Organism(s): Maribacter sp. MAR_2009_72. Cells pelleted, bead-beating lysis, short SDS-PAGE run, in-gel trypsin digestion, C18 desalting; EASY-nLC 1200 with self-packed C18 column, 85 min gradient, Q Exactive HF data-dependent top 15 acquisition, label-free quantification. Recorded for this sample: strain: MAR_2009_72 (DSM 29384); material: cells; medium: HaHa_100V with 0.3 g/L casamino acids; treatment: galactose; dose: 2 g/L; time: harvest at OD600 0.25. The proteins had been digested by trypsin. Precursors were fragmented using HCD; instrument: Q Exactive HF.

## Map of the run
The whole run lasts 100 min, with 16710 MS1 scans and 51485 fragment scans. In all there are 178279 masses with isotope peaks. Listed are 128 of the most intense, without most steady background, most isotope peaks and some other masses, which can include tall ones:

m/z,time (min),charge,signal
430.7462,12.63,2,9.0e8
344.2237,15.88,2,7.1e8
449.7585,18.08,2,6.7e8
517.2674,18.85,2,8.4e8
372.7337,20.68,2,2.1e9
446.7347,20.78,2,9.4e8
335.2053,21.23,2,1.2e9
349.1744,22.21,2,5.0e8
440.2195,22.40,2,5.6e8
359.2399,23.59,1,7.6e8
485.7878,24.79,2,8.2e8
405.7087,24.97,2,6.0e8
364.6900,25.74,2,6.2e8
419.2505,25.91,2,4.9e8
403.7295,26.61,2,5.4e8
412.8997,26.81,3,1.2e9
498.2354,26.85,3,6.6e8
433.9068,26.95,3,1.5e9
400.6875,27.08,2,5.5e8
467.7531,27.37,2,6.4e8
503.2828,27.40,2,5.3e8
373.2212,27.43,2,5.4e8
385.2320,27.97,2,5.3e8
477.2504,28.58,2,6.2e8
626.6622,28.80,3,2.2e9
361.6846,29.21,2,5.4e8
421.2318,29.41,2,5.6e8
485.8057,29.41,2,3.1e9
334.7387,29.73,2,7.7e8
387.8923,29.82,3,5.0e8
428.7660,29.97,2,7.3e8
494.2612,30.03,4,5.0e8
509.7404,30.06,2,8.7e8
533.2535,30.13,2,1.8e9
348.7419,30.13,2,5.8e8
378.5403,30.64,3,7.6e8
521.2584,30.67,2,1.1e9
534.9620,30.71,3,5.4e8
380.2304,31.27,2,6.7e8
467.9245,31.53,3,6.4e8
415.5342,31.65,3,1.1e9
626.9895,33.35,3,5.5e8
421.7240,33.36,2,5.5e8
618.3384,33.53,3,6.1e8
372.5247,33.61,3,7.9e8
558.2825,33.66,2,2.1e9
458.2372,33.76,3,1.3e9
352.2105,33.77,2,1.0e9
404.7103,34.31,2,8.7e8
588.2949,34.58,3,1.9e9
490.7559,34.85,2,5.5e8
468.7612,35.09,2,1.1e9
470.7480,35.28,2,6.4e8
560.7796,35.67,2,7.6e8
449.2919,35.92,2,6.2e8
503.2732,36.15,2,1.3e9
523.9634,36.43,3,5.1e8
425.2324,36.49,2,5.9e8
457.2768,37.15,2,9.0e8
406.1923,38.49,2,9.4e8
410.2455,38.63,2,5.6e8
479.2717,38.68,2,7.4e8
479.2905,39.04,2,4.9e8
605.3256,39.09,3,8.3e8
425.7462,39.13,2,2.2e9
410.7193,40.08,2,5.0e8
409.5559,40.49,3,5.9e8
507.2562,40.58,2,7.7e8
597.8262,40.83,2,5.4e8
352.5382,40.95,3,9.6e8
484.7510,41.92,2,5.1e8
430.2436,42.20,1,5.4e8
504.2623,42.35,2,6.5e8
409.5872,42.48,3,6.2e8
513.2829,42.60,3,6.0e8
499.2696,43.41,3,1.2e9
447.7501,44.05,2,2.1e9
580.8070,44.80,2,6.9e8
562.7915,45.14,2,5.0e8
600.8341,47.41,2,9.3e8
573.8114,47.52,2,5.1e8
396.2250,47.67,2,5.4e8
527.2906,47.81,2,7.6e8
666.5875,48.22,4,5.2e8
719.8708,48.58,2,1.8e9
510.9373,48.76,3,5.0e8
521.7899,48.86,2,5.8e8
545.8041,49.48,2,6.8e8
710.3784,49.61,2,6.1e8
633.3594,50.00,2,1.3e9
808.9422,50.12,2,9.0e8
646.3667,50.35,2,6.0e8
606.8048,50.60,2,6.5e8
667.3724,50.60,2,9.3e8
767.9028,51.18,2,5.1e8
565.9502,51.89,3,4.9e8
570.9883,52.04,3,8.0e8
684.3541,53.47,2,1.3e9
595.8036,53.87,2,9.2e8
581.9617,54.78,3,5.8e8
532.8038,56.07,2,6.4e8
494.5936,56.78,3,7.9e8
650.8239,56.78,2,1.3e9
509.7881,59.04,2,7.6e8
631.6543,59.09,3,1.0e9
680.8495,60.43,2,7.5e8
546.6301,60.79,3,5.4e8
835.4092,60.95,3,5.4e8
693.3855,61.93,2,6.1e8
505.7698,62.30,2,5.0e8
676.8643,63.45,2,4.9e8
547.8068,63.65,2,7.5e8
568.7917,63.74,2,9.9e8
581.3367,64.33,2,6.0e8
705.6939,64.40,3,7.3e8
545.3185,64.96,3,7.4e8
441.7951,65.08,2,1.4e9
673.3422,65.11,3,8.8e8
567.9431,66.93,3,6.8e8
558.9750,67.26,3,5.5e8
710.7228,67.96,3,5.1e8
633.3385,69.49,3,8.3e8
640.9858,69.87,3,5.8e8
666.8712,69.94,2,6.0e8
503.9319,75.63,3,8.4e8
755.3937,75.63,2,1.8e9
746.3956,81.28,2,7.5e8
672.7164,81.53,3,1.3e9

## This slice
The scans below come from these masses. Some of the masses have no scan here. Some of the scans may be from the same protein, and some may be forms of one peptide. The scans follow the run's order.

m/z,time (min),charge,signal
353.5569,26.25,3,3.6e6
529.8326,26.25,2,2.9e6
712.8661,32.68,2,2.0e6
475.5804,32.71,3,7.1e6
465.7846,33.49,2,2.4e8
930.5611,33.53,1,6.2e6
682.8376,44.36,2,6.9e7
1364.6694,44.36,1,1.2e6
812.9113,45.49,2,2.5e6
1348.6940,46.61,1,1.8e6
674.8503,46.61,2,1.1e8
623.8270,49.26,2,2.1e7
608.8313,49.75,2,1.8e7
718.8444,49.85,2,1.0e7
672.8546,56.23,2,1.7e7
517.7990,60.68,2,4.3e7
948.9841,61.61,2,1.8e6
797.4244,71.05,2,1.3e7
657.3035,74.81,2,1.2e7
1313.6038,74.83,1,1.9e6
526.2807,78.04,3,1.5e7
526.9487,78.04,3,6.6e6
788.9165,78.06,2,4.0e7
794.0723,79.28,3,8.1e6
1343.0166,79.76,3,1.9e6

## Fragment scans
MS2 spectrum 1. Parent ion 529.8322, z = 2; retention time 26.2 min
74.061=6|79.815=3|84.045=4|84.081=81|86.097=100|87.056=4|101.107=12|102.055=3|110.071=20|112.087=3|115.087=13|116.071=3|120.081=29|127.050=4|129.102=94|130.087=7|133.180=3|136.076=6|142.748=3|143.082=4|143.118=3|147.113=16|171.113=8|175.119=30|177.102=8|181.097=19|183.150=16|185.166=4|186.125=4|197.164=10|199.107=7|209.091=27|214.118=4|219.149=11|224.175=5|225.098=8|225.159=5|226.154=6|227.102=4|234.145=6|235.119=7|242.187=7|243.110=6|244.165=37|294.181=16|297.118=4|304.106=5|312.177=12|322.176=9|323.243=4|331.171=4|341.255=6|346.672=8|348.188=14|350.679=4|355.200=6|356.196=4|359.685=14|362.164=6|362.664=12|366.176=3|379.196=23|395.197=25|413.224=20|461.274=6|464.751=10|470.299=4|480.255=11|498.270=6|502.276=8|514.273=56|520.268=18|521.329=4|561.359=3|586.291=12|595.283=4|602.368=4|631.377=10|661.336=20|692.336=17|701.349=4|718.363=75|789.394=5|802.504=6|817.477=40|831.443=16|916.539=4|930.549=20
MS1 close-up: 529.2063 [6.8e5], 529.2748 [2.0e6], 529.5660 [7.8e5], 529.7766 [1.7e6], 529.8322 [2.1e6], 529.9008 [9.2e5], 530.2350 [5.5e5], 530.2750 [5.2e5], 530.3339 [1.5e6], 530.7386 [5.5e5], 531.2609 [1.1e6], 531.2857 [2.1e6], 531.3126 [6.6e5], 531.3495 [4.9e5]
Interpretation: KLVSGLINSK
Confidence: almost certain, 98%
From: Uncharacterized protein (SAMN05192545_0318, A0ABY0U0E7, Maribacter dokdonensis)
What each peak is:
imm(K-NH3)	84.081
imm(L/I)	86.097
imm(N)	87.056
a_1	101.107
y_1-H2O	129.102
y_1-NH3	130.087
y_1	147.113
b_2-H2O	224.175
b_2-NH3	225.159
y_2	234.145
b_2	242.187
b_3-H2O	323.243
b_3	341.255
y_3	348.188
y_4	461.274
y_6	631.377
y_8	817.477

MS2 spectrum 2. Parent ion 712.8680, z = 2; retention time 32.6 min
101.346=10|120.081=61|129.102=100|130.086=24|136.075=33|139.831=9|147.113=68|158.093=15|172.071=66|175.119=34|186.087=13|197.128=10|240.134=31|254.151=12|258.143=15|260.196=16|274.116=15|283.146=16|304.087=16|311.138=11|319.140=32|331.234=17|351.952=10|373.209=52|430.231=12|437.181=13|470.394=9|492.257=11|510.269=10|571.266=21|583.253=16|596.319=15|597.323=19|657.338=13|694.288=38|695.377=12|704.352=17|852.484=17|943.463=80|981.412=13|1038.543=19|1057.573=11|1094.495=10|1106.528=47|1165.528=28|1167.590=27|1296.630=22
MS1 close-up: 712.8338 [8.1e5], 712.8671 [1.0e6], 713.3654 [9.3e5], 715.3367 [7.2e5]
Interpretation: KEEGEGTSYLAIK
Confidence: almost certain, 99%
From: Beta-ketoacyl-[acyl-carrier-protein] synthase III (fabH, A0A1H4KR54, Maribacter dokdonensis)
What each peak is:
y_1-H2O	129.102
y_1-NH3	130.086
imm(Y)	136.075
y_1	147.113
b_2-H2O	240.134
b_2	258.143
y_2	260.196
y_3	331.234
p-NH3(2+)	704.352
y_8	852.484
b_9	981.412
y_10	1038.543
b_10	1094.495
b_11	1165.528
y_11	1167.590
y_12	1296.630

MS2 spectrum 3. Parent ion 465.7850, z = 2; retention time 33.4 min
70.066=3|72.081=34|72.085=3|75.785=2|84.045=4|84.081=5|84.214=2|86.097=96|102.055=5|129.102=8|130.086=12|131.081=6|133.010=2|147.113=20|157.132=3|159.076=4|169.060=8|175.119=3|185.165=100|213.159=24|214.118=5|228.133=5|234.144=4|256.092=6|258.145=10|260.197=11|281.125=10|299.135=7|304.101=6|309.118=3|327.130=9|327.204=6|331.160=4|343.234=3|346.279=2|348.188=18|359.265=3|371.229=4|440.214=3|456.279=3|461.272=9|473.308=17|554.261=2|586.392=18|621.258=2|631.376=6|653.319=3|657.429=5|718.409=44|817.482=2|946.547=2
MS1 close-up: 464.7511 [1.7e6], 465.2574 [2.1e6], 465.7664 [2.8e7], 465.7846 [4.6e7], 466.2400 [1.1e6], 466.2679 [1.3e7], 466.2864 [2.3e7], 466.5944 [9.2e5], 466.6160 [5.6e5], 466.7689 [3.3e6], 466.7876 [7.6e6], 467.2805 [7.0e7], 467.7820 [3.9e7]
Relative to scan 1, the neutral mass is about 128.09 Da lighter. Recurring here: scan 1's y_1, y_2, y_3, y_4, y_6 and y_8. Moved by the same mass: that scan's b_3 to 213.159 (b_2 here).
Interpretation: LVSGLINSK
Confidence: almost certain, 99%
From: Uncharacterized protein (SAMN05192545_0318, A0ABY0U0E7, Maribacter dokdonensis)
What each peak is:
imm(V)	72.081
imm(K-NH3)	84.081
imm(L/I)	86.097
y_1-H2O	129.102
y_1-NH3	130.086
y_1	147.113
a_2	185.165
b_2	213.159
internal IN	228.133
y_2	234.144
internal SGL	258.145
y_3-NH3	331.160
y_3	348.188
internal SGLI	371.229
y_4	461.272
y_6	631.376
y_7	718.409
y_8	817.482

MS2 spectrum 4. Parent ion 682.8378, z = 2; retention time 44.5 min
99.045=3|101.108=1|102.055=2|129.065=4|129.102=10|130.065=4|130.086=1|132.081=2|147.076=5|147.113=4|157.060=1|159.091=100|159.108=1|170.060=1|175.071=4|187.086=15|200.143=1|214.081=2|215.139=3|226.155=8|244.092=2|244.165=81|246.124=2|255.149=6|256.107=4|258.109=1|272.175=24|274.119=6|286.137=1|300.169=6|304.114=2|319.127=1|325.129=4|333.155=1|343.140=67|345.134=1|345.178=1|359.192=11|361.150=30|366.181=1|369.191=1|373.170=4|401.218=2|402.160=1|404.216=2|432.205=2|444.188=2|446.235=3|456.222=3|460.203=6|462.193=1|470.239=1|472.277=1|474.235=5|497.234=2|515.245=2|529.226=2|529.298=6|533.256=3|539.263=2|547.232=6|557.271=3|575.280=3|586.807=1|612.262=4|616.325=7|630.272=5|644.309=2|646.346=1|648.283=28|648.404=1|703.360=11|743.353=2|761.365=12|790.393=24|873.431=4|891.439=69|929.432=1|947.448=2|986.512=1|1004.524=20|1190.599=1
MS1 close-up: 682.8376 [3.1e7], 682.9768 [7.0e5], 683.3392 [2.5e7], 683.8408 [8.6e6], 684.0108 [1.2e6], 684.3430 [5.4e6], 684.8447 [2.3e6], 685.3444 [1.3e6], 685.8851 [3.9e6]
Interpretation: SSWITSSSGIDPK
Confidence: almost certain, 99%
From: Uncharacterized protein (SAMN05192545_0318, A0ABY0U0E7, Maribacter dokdonensis)
What each peak is:
imm(K)	101.108
y_1-H2O	129.102
y_1-NH3	130.086
a_2	147.076
y_1	147.113
b_2-H2O	157.060
imm(W)	159.091
b_2	175.071
internal IT	215.139
y_2-H2O	226.155
y_2	244.165
internal SW-CO	246.124
internal SW-H2O	256.107
internal WI-CO	272.175
internal SW	274.119
internal GID	286.137
internal WI	300.169
internal SSSG	319.127
a_3	333.155
b_3-H2O	343.140
internal SSGI	345.178
y_3	359.192
b_3	361.150
internal SGID	373.170
internal WIT	401.218
b_4-H2O	456.222
y_4	472.277
b_4	474.235
y_5	529.298
b_5-H2O	557.271
b_5	575.280
y_6	616.325
b_6-H2O	644.309
y_7	703.360
y_8	790.393
y_9-H2O	873.431
y_9	891.439
y_10-H2O	986.512
y_10	1004.524
y_11	1190.599

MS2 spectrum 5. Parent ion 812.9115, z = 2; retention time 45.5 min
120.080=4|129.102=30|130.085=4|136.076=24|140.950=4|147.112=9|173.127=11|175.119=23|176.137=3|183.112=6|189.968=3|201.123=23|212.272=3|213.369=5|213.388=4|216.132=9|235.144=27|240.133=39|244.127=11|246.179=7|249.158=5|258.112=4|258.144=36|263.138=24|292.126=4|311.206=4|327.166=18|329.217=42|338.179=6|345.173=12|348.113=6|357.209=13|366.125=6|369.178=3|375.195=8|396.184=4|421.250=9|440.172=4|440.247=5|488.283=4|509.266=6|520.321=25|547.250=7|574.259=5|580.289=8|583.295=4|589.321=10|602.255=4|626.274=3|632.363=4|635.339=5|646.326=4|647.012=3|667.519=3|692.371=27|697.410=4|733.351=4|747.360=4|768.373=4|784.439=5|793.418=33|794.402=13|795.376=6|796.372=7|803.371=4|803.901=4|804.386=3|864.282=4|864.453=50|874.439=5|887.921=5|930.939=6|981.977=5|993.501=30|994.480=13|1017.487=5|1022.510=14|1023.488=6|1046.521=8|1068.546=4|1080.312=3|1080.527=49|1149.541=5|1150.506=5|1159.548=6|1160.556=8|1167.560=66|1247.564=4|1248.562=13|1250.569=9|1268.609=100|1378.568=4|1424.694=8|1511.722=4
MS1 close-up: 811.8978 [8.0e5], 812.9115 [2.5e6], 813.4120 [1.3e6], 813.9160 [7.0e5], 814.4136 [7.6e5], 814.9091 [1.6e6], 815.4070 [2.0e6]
Interpretation: ISGVTSSEATGDVFVR
Confidence: almost certain, 99%
What each peak is:
imm(F)	120.080
a_2	173.127
y_1	175.119
b_2-H2O	183.112
b_2	201.123
b_3-H2O	240.133
internal SGV	244.127
b_3	258.144
a_4	329.217
internal SGVT	345.173
b_4	357.209
y_3	421.250
b_5-H2O	440.247
y_4	520.321
y_6	692.371
y_15-H2O(2+)	747.360
y_7	793.418
p-H2O(2+)	803.901
p-NH3(2+)	804.386
y_8	864.453
y_9	993.501
y_10	1080.527
y_11-H2O	1149.541
y_11	1167.560
y_12	1268.609
y_14	1424.694
y_15	1511.722

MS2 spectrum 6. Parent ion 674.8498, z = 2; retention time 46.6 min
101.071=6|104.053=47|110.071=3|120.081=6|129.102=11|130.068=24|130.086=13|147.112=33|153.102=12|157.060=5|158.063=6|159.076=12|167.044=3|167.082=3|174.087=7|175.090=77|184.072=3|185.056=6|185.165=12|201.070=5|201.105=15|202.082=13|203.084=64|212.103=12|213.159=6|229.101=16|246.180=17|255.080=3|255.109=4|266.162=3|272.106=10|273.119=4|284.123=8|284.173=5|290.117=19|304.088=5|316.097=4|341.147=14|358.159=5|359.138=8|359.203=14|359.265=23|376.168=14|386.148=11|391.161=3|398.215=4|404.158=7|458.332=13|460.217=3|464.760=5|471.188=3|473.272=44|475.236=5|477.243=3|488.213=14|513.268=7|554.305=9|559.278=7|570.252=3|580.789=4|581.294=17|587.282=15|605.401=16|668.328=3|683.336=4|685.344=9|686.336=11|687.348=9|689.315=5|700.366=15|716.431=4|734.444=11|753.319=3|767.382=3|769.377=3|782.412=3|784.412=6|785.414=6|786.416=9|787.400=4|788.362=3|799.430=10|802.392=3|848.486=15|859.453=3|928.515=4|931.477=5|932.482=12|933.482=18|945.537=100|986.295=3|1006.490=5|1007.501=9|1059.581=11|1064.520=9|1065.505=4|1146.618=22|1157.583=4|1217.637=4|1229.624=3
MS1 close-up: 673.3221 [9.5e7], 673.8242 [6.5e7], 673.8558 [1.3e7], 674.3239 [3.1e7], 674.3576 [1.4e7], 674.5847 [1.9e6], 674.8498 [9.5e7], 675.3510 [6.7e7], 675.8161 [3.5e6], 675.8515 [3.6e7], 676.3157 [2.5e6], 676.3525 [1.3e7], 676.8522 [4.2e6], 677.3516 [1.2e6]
Interpretation: MASNPNEFVLVK
Confidence: almost certain, 99%
From: Uncharacterized protein (SAMN05192545_0318, A0ABY0U0E7, Maribacter dokdonensis)
What each peak is:
imm(M)	104.053
imm(F)	120.081
y_1-H2O	129.102
y_1-NH3	130.086
y_1	147.112
internal AS	159.076
internal SN-CO	174.087
a_2	175.090
internal SN-H2O	184.072
internal VL-CO	185.165
internal SN	202.082
b_2	203.084
internal NP	212.103
internal VL	213.159
y_2	246.180
internal ASN-H2O	255.109
b_3-H2O	272.106
internal ASN	273.119
b_3	290.117
internal PNE	341.147
y_3	359.265
b_4-H2O	386.148
internal NEF	391.161
b_4	404.158
y_4	458.332
y_8-NH3(2+)	464.760
y_8(2+)	473.272
internal PNEF	488.213
internal PNEFV	587.282
y_5	605.401
internal PNEFVL	700.366
y_6-H2O	716.431
y_6	734.444
y_7	848.486
y_8-NH3	928.515
y_8	945.537
y_9	1059.581
y_10	1146.618
Probably co-isolated: DAPMFVMGVNHK, 2+, precursor 673.32. Ions: b_3 284.123, y_2 284.173, y_3 398.215, y_5 554.305, y_6 685.344, y_7 784.412, y_8 931.477

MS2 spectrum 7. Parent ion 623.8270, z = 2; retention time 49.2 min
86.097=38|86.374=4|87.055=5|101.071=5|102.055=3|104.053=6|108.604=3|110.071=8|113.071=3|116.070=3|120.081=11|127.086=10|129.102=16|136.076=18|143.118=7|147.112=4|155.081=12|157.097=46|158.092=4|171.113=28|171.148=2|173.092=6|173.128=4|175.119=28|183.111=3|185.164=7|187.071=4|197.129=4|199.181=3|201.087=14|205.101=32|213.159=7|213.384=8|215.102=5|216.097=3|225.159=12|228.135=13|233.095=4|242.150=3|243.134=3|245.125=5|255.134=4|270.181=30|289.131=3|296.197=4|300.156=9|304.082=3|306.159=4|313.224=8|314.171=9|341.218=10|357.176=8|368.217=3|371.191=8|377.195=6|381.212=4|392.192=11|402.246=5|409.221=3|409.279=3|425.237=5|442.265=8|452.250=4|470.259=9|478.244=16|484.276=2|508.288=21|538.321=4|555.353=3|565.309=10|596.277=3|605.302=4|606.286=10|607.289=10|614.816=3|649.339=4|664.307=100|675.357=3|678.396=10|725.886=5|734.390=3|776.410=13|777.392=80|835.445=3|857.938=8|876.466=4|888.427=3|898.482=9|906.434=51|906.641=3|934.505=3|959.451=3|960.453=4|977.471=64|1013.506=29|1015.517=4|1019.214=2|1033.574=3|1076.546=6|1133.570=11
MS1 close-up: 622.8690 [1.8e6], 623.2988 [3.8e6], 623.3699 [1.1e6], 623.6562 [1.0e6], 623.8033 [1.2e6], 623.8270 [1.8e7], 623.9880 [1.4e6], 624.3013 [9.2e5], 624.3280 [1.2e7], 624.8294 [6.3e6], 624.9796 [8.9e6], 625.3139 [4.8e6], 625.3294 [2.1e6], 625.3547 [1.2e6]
Interpretation: LGVAELGETAMR
Confidence: almost certain, 99%
What each peak is:
imm(L/I)	86.097
imm(E)	102.055
imm(M)	104.053
internal GV-CO	129.102
a_2	143.118
internal TA-H2O	155.081
internal GV	157.097
y_1-NH3	158.092
b_2	171.113
internal TA	173.092
y_1	175.119
internal GE	187.071
internal AE	201.087
internal GVA	228.135
internal EL	243.134
b_3	270.181
y_2-NH3	289.131
internal VAE	300.156
y_2	306.159
a_4	313.224
internal AEL	314.171
b_4	341.218
internal GVAE	357.176
internal AELG	371.191
y_3	377.195
a_5	442.265
b_5-H2O	452.250
b_5	470.259
y_4	478.244
y_5	607.289
p-H2O(2+)	614.816
y_6	664.307
y_7	777.392
y_8-H2O	888.427
y_8	906.434
y_9-NH3	960.453
y_9	977.471
y_10	1076.546
y_11	1133.570

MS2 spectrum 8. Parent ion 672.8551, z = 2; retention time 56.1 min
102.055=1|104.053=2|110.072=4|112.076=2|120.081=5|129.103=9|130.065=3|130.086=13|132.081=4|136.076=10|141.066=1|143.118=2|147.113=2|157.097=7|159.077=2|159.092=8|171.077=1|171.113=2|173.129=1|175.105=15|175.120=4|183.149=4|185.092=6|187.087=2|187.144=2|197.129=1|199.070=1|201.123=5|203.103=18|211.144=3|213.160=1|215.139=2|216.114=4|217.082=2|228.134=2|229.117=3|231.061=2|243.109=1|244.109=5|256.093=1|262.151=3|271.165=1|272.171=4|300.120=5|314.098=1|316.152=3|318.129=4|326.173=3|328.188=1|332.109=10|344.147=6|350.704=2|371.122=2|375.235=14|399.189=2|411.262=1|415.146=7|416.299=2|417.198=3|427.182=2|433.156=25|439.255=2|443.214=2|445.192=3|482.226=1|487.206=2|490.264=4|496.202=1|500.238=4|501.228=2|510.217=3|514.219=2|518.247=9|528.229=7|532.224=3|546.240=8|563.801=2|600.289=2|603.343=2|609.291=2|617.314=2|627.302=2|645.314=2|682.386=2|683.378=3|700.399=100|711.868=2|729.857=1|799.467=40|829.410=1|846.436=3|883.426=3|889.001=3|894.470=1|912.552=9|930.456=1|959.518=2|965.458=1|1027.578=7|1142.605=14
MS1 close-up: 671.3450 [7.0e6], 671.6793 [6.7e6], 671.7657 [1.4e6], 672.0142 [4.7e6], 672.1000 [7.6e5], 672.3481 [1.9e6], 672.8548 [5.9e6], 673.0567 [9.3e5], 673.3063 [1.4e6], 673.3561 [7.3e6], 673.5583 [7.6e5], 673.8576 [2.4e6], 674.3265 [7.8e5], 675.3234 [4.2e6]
Interpretation: TTDDIVPIDISR
Confidence: almost certain, 99%
What each peak is:
internal IS-CO	173.129
a_2	175.105
y_1	175.120
internal PI-CO	183.149
b_2-H2O	185.092
internal VP	197.129
internal TD-H2O	199.070
internal IS	201.123
b_2	203.103
internal PI	211.144
internal IV	213.160
internal TD	217.082
internal DI	229.117
internal DD	231.061
y_2	262.151
b_3-H2O	300.120
internal TDD-H2O	314.098
internal DIS	316.152
b_3	318.129
internal PID	326.173
internal DIV	328.188
internal TDD	332.109
internal DDI	344.147
y_6(2+)	350.704
y_3	375.235
b_4-H2O	415.146
b_4	433.156
internal PIDI	439.255
internal DDIV	443.214
internal TDDI	445.192
y_4	490.264
a_5	518.247
b_5-H2O	528.229
b_5	546.240
y_5	603.343
a_6	617.314
b_6-H2O	627.302
b_6	645.314
y_6-H2O	682.386
y_6-NH3	683.378
y_6	700.399
y_7	799.467
y_8	912.552
y_9	1027.578
y_10	1142.605

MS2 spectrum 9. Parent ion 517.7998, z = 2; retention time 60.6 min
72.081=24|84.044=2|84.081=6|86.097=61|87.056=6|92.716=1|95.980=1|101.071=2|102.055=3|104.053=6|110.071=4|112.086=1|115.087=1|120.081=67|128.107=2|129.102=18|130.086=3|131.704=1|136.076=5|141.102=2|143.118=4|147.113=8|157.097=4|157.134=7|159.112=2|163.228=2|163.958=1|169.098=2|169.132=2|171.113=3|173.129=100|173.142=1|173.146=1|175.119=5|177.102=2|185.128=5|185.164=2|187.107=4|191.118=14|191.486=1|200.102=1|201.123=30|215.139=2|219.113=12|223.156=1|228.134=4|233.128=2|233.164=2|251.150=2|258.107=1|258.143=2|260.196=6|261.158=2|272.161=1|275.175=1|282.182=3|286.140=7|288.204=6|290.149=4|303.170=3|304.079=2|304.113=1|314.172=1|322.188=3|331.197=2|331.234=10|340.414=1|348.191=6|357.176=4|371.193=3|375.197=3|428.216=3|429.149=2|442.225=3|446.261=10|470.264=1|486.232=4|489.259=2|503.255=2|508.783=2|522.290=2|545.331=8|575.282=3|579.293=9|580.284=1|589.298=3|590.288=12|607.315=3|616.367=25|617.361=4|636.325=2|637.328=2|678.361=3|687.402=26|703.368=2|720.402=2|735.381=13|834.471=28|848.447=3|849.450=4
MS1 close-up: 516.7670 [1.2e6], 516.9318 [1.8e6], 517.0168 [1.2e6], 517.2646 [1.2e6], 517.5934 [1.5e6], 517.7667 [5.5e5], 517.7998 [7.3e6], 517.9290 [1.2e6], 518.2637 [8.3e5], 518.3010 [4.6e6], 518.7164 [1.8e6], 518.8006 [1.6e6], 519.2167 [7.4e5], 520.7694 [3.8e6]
Interpretation: SLFAAVDALK
Confidence: almost certain, 99%
What each peak is:
imm(V)	72.081
imm(K-NH3)	84.081
imm(L/I)	86.097
imm(F)	120.081
y_1-H2O	129.102
y_1-NH3	130.086
internal AV-CO	143.118
y_1	147.113
internal AL-CO	157.134
internal AV	171.113
a_2	173.129
internal AL	185.128
internal FA-CO	191.118
b_2	201.123
internal FA	219.113
internal LF-CO	233.164
y_2	260.196
internal LF	261.158
internal AVD	286.140
internal FAA	290.149
y_3	331.234
b_3	348.191
internal AAVD	357.176
y_4	446.261
y_5	545.331
y_6	616.367
y_7	687.402
y_8	834.471
Probably co-isolated: GVVQAMDFLSQNNK, 3+, precursor 517.59. Ions: b_2 157.097, y_3 375.197, y_4 503.255, y_5 590.288, y_6 703.368

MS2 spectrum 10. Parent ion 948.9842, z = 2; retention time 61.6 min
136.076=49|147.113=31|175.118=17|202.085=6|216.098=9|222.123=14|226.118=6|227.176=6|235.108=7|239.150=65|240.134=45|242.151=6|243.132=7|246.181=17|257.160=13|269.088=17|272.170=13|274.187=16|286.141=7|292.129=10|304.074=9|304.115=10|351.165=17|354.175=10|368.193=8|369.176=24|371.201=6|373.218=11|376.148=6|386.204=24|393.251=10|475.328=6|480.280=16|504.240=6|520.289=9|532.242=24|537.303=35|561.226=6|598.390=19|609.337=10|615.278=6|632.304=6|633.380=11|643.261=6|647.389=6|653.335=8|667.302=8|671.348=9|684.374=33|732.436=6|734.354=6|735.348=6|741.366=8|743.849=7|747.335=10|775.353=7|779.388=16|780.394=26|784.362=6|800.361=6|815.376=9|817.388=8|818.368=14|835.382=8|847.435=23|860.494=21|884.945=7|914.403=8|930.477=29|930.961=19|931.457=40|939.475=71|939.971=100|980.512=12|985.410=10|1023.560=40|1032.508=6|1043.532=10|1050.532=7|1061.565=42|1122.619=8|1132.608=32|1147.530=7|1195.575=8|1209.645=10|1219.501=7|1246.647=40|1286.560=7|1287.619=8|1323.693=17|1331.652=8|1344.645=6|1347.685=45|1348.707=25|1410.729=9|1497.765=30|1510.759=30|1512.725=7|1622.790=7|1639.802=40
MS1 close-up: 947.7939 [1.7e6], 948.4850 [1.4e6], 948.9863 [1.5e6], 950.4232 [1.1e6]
Interpretation: QKEYTNAITYFGSFVK via the M+1 peak
Confidence: almost certain, 99%
What each peak is:
imm(Y)	136.076
y_1	147.113
internal TN	216.098
internal SF	235.108
b_2-H2O	239.150
b_2-NH3	240.134
y_2	246.181
b_2	257.160
internal FGS	292.129
b_3-H2O	368.193
b_3-NH3	369.176
b_3	386.204
y_3	393.251
y_4	480.280
b_4-NH3	532.242
y_5	537.303
b_5-H2O	632.304
y_6	684.374
b_13-NH3(2+)	743.849
b_6-NH3	747.335
b_7-H2O	817.388
b_7-NH3	818.368
y_7	847.435
b_8-H2O	930.477
b_8-NH3	931.457
p-H2O(2+)	939.475
p-NH3(2+)	939.971
b_9-NH3	1032.508
y_9	1061.565
y_10	1132.608
b_10-NH3	1195.575
y_11	1246.647
y_12	1347.685
y_13	1510.759
y_14-NH3	1622.790
y_14	1639.802

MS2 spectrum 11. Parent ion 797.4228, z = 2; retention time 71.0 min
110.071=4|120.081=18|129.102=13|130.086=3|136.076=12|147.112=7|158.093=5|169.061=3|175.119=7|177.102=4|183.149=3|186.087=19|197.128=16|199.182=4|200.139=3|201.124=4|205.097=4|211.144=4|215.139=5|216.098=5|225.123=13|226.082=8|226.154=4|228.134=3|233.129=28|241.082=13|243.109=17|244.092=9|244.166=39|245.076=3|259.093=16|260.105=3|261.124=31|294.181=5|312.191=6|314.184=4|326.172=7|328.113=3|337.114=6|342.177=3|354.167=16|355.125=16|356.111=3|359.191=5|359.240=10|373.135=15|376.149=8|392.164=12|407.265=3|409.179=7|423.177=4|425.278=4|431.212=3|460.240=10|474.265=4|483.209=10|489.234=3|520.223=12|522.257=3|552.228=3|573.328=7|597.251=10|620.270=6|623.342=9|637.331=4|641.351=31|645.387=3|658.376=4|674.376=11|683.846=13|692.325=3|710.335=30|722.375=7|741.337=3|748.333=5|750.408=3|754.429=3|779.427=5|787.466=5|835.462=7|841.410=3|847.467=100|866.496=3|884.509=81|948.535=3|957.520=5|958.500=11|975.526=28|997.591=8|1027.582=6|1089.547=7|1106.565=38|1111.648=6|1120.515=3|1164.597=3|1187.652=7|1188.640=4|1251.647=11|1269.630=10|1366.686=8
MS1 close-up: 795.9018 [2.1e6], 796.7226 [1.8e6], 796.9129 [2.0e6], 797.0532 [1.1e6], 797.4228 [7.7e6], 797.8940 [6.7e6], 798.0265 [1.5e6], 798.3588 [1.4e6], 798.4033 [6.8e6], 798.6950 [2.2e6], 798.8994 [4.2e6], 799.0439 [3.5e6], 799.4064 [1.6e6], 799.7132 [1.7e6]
Interpretation: NAGVSSEILSLIM[+15.9949]DK via the M+1 peak
Confidence: highly likely, 90%
From: Uncharacterized protein (SAMN05192545_0318, A0ABY0U0E7, Maribacter dokdonensis)
What each peak is:
y_1-H2O	129.102
y_1-NH3	130.086
y_1	147.112
a_2	158.093
b_2-NH3	169.061
b_2	186.087
b_3-NH3	226.082
b_3	243.109
a_4	314.184
b_4	342.177
y_3	409.179
y_4	522.257
y_6-CH4SO	658.376
y_6	722.375
b_8-NH3	741.337
y_7	835.462
y_8	948.535
b_10	958.500
y_11-CH4SO	1187.652
y_11	1251.647

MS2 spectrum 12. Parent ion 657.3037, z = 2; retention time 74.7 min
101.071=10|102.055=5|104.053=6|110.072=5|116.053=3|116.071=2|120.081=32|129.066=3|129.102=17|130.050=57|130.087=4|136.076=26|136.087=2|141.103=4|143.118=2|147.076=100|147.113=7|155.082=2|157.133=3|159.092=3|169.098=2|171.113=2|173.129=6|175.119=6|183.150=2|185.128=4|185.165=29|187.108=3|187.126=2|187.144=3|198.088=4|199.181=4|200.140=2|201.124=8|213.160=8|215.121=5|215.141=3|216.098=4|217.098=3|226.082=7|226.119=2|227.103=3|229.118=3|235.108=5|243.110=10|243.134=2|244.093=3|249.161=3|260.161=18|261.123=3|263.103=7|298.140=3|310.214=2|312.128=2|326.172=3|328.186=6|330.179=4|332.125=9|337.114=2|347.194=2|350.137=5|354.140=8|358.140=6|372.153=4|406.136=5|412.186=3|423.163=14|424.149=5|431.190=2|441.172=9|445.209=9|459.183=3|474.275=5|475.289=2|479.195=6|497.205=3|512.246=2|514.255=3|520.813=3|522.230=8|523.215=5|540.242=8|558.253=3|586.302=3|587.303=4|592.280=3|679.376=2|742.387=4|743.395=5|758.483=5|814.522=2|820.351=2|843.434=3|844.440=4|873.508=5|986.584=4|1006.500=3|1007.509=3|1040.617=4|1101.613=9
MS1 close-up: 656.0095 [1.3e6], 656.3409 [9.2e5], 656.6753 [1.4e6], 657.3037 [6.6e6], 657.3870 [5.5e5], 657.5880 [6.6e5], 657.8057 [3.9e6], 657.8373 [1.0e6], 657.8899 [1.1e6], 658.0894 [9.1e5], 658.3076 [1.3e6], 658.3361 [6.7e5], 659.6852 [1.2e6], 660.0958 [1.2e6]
Interpretation: ENQSVFDFSIQ
Confidence: almost certain, 99%
From: Uncharacterized protein (SAMN05192545_0318, A0ABY0U0E7, Maribacter dokdonensis)
What each peak is:
imm(Q)	101.071
a_1	102.055
imm(F)	120.081
y_1-H2O	129.066
y_1-NH3	130.050
y_1	147.076
a_2	216.098
b_2-H2O	226.082
y_2-NH3	243.134
b_2	244.093
y_2	260.161
internal DFS-H2O	332.125
y_3	347.194
internal DFS	350.137
b_3-H2O	354.140
b_3	372.153
a_4	431.190
b_4-H2O	441.172
b_4	459.183
internal FDFS	497.205
b_5-H2O	540.242
b_5	558.253
b_7	820.351

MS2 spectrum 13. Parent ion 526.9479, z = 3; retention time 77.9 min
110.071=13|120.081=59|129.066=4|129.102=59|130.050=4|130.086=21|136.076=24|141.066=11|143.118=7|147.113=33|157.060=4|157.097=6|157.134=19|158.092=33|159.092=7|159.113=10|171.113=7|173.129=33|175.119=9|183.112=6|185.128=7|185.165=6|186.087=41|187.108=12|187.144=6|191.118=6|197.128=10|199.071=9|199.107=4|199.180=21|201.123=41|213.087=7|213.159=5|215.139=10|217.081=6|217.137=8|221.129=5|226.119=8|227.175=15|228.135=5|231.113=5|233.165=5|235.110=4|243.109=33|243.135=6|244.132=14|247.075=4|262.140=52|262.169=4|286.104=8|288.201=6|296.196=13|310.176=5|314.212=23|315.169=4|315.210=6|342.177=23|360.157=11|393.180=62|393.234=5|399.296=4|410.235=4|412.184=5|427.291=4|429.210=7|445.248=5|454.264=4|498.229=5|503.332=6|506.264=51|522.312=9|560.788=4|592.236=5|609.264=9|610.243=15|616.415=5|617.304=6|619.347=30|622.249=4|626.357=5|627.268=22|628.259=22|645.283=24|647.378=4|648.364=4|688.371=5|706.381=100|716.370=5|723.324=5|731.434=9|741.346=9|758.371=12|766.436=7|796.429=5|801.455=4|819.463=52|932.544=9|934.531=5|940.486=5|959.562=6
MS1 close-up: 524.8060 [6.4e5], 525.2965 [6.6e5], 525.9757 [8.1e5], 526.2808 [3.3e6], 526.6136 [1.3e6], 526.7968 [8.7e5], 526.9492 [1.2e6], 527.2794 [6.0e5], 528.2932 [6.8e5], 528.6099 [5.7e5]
Interpretation: NAGVSSEILSLIMDK via the M+2 peak
Confidence: almost certain, 99%
From: Uncharacterized protein (SAMN05192545_0318, A0ABY0U0E7, Maribacter dokdonensis)
What each peak is:
internal AG	129.066
y_1-H2O	129.102
y_1-NH3	130.086
y_1	147.113
internal GV	157.097
a_2	158.092
internal VS-CO	159.113
internal LS-CO	173.129
internal LS-H2O	183.112
b_2	186.087
internal VS	187.108
internal SE-H2O	199.071
internal IL-CO	199.180
internal LS	201.123
internal EI-CO	215.139
internal SE	217.081
internal IL	227.175
internal AGV	228.135
b_3	243.109
internal EI	243.135
y_2-H2O	244.132
internal MD	247.075
y_2	262.140
y_5(2+)	310.176
internal AGVS	315.169
b_4	342.177
internal IMD	360.157
y_3	393.180
y_7(2+)	410.235
b_5-NH3	412.184
internal ILSL	427.291
b_5	429.210
internal SLIM	445.248
b_6-H2O	498.229
y_4	506.264
y_5	619.347
b_7-H2O	627.268
b_7-NH3	628.259
b_7	645.283
y_6-H2O	688.371
y_6	706.381
b_8-NH3	741.346
b_8	758.371
y_7-H2O	801.455
y_7	819.463
y_8	932.544

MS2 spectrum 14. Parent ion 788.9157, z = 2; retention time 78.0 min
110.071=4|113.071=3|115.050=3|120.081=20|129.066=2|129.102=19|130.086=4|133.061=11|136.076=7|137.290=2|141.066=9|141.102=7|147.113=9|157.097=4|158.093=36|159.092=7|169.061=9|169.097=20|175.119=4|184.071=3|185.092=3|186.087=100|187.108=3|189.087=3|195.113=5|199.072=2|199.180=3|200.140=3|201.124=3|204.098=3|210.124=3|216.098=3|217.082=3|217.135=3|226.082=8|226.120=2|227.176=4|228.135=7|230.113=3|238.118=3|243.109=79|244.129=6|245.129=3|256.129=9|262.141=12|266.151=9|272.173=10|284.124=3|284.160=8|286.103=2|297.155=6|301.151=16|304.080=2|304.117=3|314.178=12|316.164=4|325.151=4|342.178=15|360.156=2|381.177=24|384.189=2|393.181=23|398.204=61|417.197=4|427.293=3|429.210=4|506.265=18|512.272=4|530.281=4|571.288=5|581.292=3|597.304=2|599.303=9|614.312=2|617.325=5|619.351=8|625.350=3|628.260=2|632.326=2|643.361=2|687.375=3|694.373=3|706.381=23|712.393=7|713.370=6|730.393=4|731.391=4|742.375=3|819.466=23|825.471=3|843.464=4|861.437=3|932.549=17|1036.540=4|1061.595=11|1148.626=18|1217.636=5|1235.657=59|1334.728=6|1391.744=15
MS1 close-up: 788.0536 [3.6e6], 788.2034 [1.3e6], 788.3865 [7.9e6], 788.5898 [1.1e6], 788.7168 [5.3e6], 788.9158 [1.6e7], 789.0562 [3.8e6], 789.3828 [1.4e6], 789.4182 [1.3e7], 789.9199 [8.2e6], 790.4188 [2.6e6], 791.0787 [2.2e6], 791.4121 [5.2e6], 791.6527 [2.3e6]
Interpretation: NAGVSSEILSLIMDK
Confidence: almost certain, 99%
From: Uncharacterized protein (SAMN05192545_0318, A0ABY0U0E7, Maribacter dokdonensis)
What each peak is:
internal AG	129.066
y_1-H2O	129.102
y_1-NH3	130.086
y_1	147.113
internal GV	157.097
a_2	158.093
b_2-NH3	169.061
internal VS-H2O	169.097
b_2	186.087
internal VS	187.108
internal SE-H2O	199.072
internal IL-CO	199.180
internal LS	201.124
internal SE	217.082
b_3-NH3	226.082
internal IL	227.176
internal AGV	228.135
b_3	243.109
y_2-H2O	244.129
y_2	262.141
internal SSE-H2O	286.103
internal SSE	304.117
b_4-NH3	325.151
b_4	342.178
internal IMD	360.156
y_3	393.181
internal SSEI	417.197
internal ILSL	427.293
b_5	429.210
y_4	506.265
y_5	619.351
b_7-NH3	628.260
y_13-H2O(2+)	687.375
y_6	706.381
y_7	819.466
y_8	932.549
y_9	1061.595
y_10	1148.626
y_11-H2O	1217.636
y_11	1235.657
y_12	1334.728
y_13	1391.744
Probably co-isolated: TSLTTQVFWDTNPASPAFPPAN, 3+, precursor 788.05. Ions: y_1 133.061, b_2 189.087, y_2 204.098, y_3 301.151, y_4 398.204, b_6 632.326, b_7 731.391

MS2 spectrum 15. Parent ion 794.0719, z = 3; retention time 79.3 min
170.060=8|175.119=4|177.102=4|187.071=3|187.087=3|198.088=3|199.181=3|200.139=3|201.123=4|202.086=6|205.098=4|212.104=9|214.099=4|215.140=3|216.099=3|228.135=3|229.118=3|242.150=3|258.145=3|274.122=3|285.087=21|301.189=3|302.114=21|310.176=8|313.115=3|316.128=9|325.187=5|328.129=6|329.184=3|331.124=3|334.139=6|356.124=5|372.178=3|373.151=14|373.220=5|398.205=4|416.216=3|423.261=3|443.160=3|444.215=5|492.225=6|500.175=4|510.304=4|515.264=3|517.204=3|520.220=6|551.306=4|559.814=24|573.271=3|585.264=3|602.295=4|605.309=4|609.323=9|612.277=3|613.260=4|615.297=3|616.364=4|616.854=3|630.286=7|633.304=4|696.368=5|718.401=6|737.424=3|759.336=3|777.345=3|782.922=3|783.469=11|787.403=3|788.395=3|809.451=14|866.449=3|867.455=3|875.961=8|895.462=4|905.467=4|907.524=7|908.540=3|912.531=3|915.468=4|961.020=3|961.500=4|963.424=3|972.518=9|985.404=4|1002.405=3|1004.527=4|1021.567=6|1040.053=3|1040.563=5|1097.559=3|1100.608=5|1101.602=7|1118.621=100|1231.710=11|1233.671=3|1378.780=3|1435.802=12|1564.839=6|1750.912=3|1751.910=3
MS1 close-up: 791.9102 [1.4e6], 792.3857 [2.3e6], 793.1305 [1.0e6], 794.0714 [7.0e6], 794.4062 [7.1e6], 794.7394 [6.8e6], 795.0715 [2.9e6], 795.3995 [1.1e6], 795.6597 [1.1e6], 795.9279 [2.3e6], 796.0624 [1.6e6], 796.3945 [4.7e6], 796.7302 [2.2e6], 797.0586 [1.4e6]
Interpretation: WDASGIWEGFIPNIGKGEIYK
Confidence: almost certain, 99%
What each peak is:
internal GF-CO	177.102
internal DA	187.071
internal ASG-H2O	198.088
internal NI-CO	200.139
internal GF	205.098
internal PN	212.104
internal ASG	216.099
internal NI	228.135
internal SGI	258.145
a_2	274.122
b_2	302.114
y_2	310.176
internal WE	316.128
internal IPN	325.187
internal ASGI	329.184
internal DASG	331.124
internal EGF	334.139
b_3	373.151
y_3	423.261
internal PNIGK	510.304
b_5	517.204
internal WEGF	520.220
y_10-NH3(2+)	551.306
y_10(2+)	559.814
a_6	602.295
y_5	609.323
b_6-H2O	612.277
y_11(2+)	616.364
b_6	630.286
y_13(2+)	718.401
y_6	737.424
y_14(2+)	782.922
p-NH3(3+)	788.395
y_15-NH3(2+)	867.455
y_15(2+)	875.961
y_8	907.524
y_17(2+)	961.020
y_18(2+)	1004.527
y_9	1021.567
y_19(2+)	1040.053
y_19(2+)+i	1040.563
y_20(2+)	1097.559
y_10-H2O	1100.608
y_10-NH3	1101.602
y_10	1118.621
y_11	1231.710
y_12	1378.780
y_13	1435.802
y_14	1564.839
y_15	1750.912
y_15+i	1751.910

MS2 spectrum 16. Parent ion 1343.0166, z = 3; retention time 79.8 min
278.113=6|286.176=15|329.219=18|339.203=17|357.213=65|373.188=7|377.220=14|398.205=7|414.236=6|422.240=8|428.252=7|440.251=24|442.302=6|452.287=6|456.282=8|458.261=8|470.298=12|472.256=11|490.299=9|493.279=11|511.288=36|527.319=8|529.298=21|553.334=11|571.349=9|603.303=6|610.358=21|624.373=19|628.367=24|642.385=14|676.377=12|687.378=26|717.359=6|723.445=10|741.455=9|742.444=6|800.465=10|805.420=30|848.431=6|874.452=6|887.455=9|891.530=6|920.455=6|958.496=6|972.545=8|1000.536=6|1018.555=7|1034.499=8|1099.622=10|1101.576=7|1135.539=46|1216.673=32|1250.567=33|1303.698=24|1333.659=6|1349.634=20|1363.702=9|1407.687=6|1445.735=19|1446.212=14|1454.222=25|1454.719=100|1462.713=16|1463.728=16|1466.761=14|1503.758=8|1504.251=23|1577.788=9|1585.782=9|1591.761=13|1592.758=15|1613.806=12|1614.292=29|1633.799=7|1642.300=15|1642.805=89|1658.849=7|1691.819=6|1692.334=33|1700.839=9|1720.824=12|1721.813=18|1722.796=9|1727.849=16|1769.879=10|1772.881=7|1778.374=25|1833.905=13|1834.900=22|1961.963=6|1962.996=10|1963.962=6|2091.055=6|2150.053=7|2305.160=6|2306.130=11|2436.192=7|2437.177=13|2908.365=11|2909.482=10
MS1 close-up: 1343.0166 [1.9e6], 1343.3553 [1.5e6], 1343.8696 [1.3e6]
Interpretation: ITAAITAVGGYVPQFVLTNKMLEEMVDTNDEWITTR
Confidence: highly likely, 90%
From: a variant or close relative of Beta-ketoacyl-[acyl-carrier-protein] synthase III (fabH, A0A1H4KR54, Maribacter dokdonensis)
What each peak is:
internal GGY	278.113
b_3	286.176
a_4	329.219
b_4-H2O	339.203
b_4	357.213
internal PQF	373.188
internal VLTN	428.252
a_5	442.302
b_5-H2O	452.287
b_5	470.298
internal VPQF	472.256
y_4	490.299
b_6-H2O	553.334
b_6	571.349
b_7-H2O	624.373
b_7	642.385
y_5	676.377
b_8-H2O	723.445
b_8	741.455
y_6	805.420
y_7	920.455
b_11	1018.555
y_8	1034.499
b_12-H2O	1099.622
y_9	1135.539
y_10	1250.567
y_11	1349.634

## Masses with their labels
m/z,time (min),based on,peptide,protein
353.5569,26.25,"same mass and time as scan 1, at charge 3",KLVSGLINSK,Uncharacterized protein (A0ABY0U0E7)
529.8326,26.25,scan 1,KLVSGLINSK,Uncharacterized protein (A0ABY0U0E7)
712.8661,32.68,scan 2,KEEGEGTSYLAIK,fabH
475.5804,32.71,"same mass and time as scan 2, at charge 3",KEEGEGTSYLAIK,fabH
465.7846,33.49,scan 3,LVSGLINSK,Uncharacterized protein (A0ABY0U0E7)
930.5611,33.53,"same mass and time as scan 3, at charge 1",LVSGLINSK,Uncharacterized protein (A0ABY0U0E7)
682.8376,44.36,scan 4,SSWITSSSGIDPK,Uncharacterized protein (A0ABY0U0E7)
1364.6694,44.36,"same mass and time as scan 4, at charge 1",SSWITSSSGIDPK,Uncharacterized protein (A0ABY0U0E7)
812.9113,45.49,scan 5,ISGVTSSEATGDVFVR,-
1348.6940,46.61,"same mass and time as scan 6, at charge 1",MASNPNEFVLVK,Uncharacterized protein (A0ABY0U0E7)
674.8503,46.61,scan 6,MASNPNEFVLVK,Uncharacterized protein (A0ABY0U0E7)
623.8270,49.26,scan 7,LGVAELGETAMR,-
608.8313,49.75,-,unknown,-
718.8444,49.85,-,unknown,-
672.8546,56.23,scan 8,TTDDIVPIDISR,-
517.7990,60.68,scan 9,SLFAAVDALK,-
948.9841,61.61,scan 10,QKEYTNAITYFGSFVK via the M+1 peak,-
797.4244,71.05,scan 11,NAGVSSEILSLIM[+15.9949]DK via the M+1 peak,Uncharacterized protein (A0ABY0U0E7)
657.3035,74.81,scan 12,ENQSVFDFSIQ,Uncharacterized protein (A0ABY0U0E7)
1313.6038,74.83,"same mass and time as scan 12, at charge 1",ENQSVFDFSIQ,Uncharacterized protein (A0ABY0U0E7)
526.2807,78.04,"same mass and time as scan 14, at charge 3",NAGVSSEILSLIMDK,Uncharacterized protein (A0ABY0U0E7)
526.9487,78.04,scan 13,NAGVSSEILSLIMDK via the M+2 peak,Uncharacterized protein (A0ABY0U0E7)
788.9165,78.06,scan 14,NAGVSSEILSLIMDK,Uncharacterized protein (A0ABY0U0E7)
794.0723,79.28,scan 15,WDASGIWEGFIPNIGKGEIYK,-
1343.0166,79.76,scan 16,ITAAITAVGGYVPQFVLTNKMLEEMVDTNDEWITTR,a variant or close relative of fabH

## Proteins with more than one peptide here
- Scans 1, 3, 4, 6, 11, 12, 13 and 14: 6 peptides of Uncharacterized protein (SAMN05192545_0318, A0ABY0U0E7, Maribacter dokdonensis). These scans cover residues 66-80, 119-128, 180-191, 208-220 and 260-270 of its 270 residues.
- Scans 2 and 16: 2 peptides of Beta-ketoacyl-[acyl-carrier-protein] synthase III (fabH, A0A1H4KR54, Maribacter dokdonensis) or of its close relatives.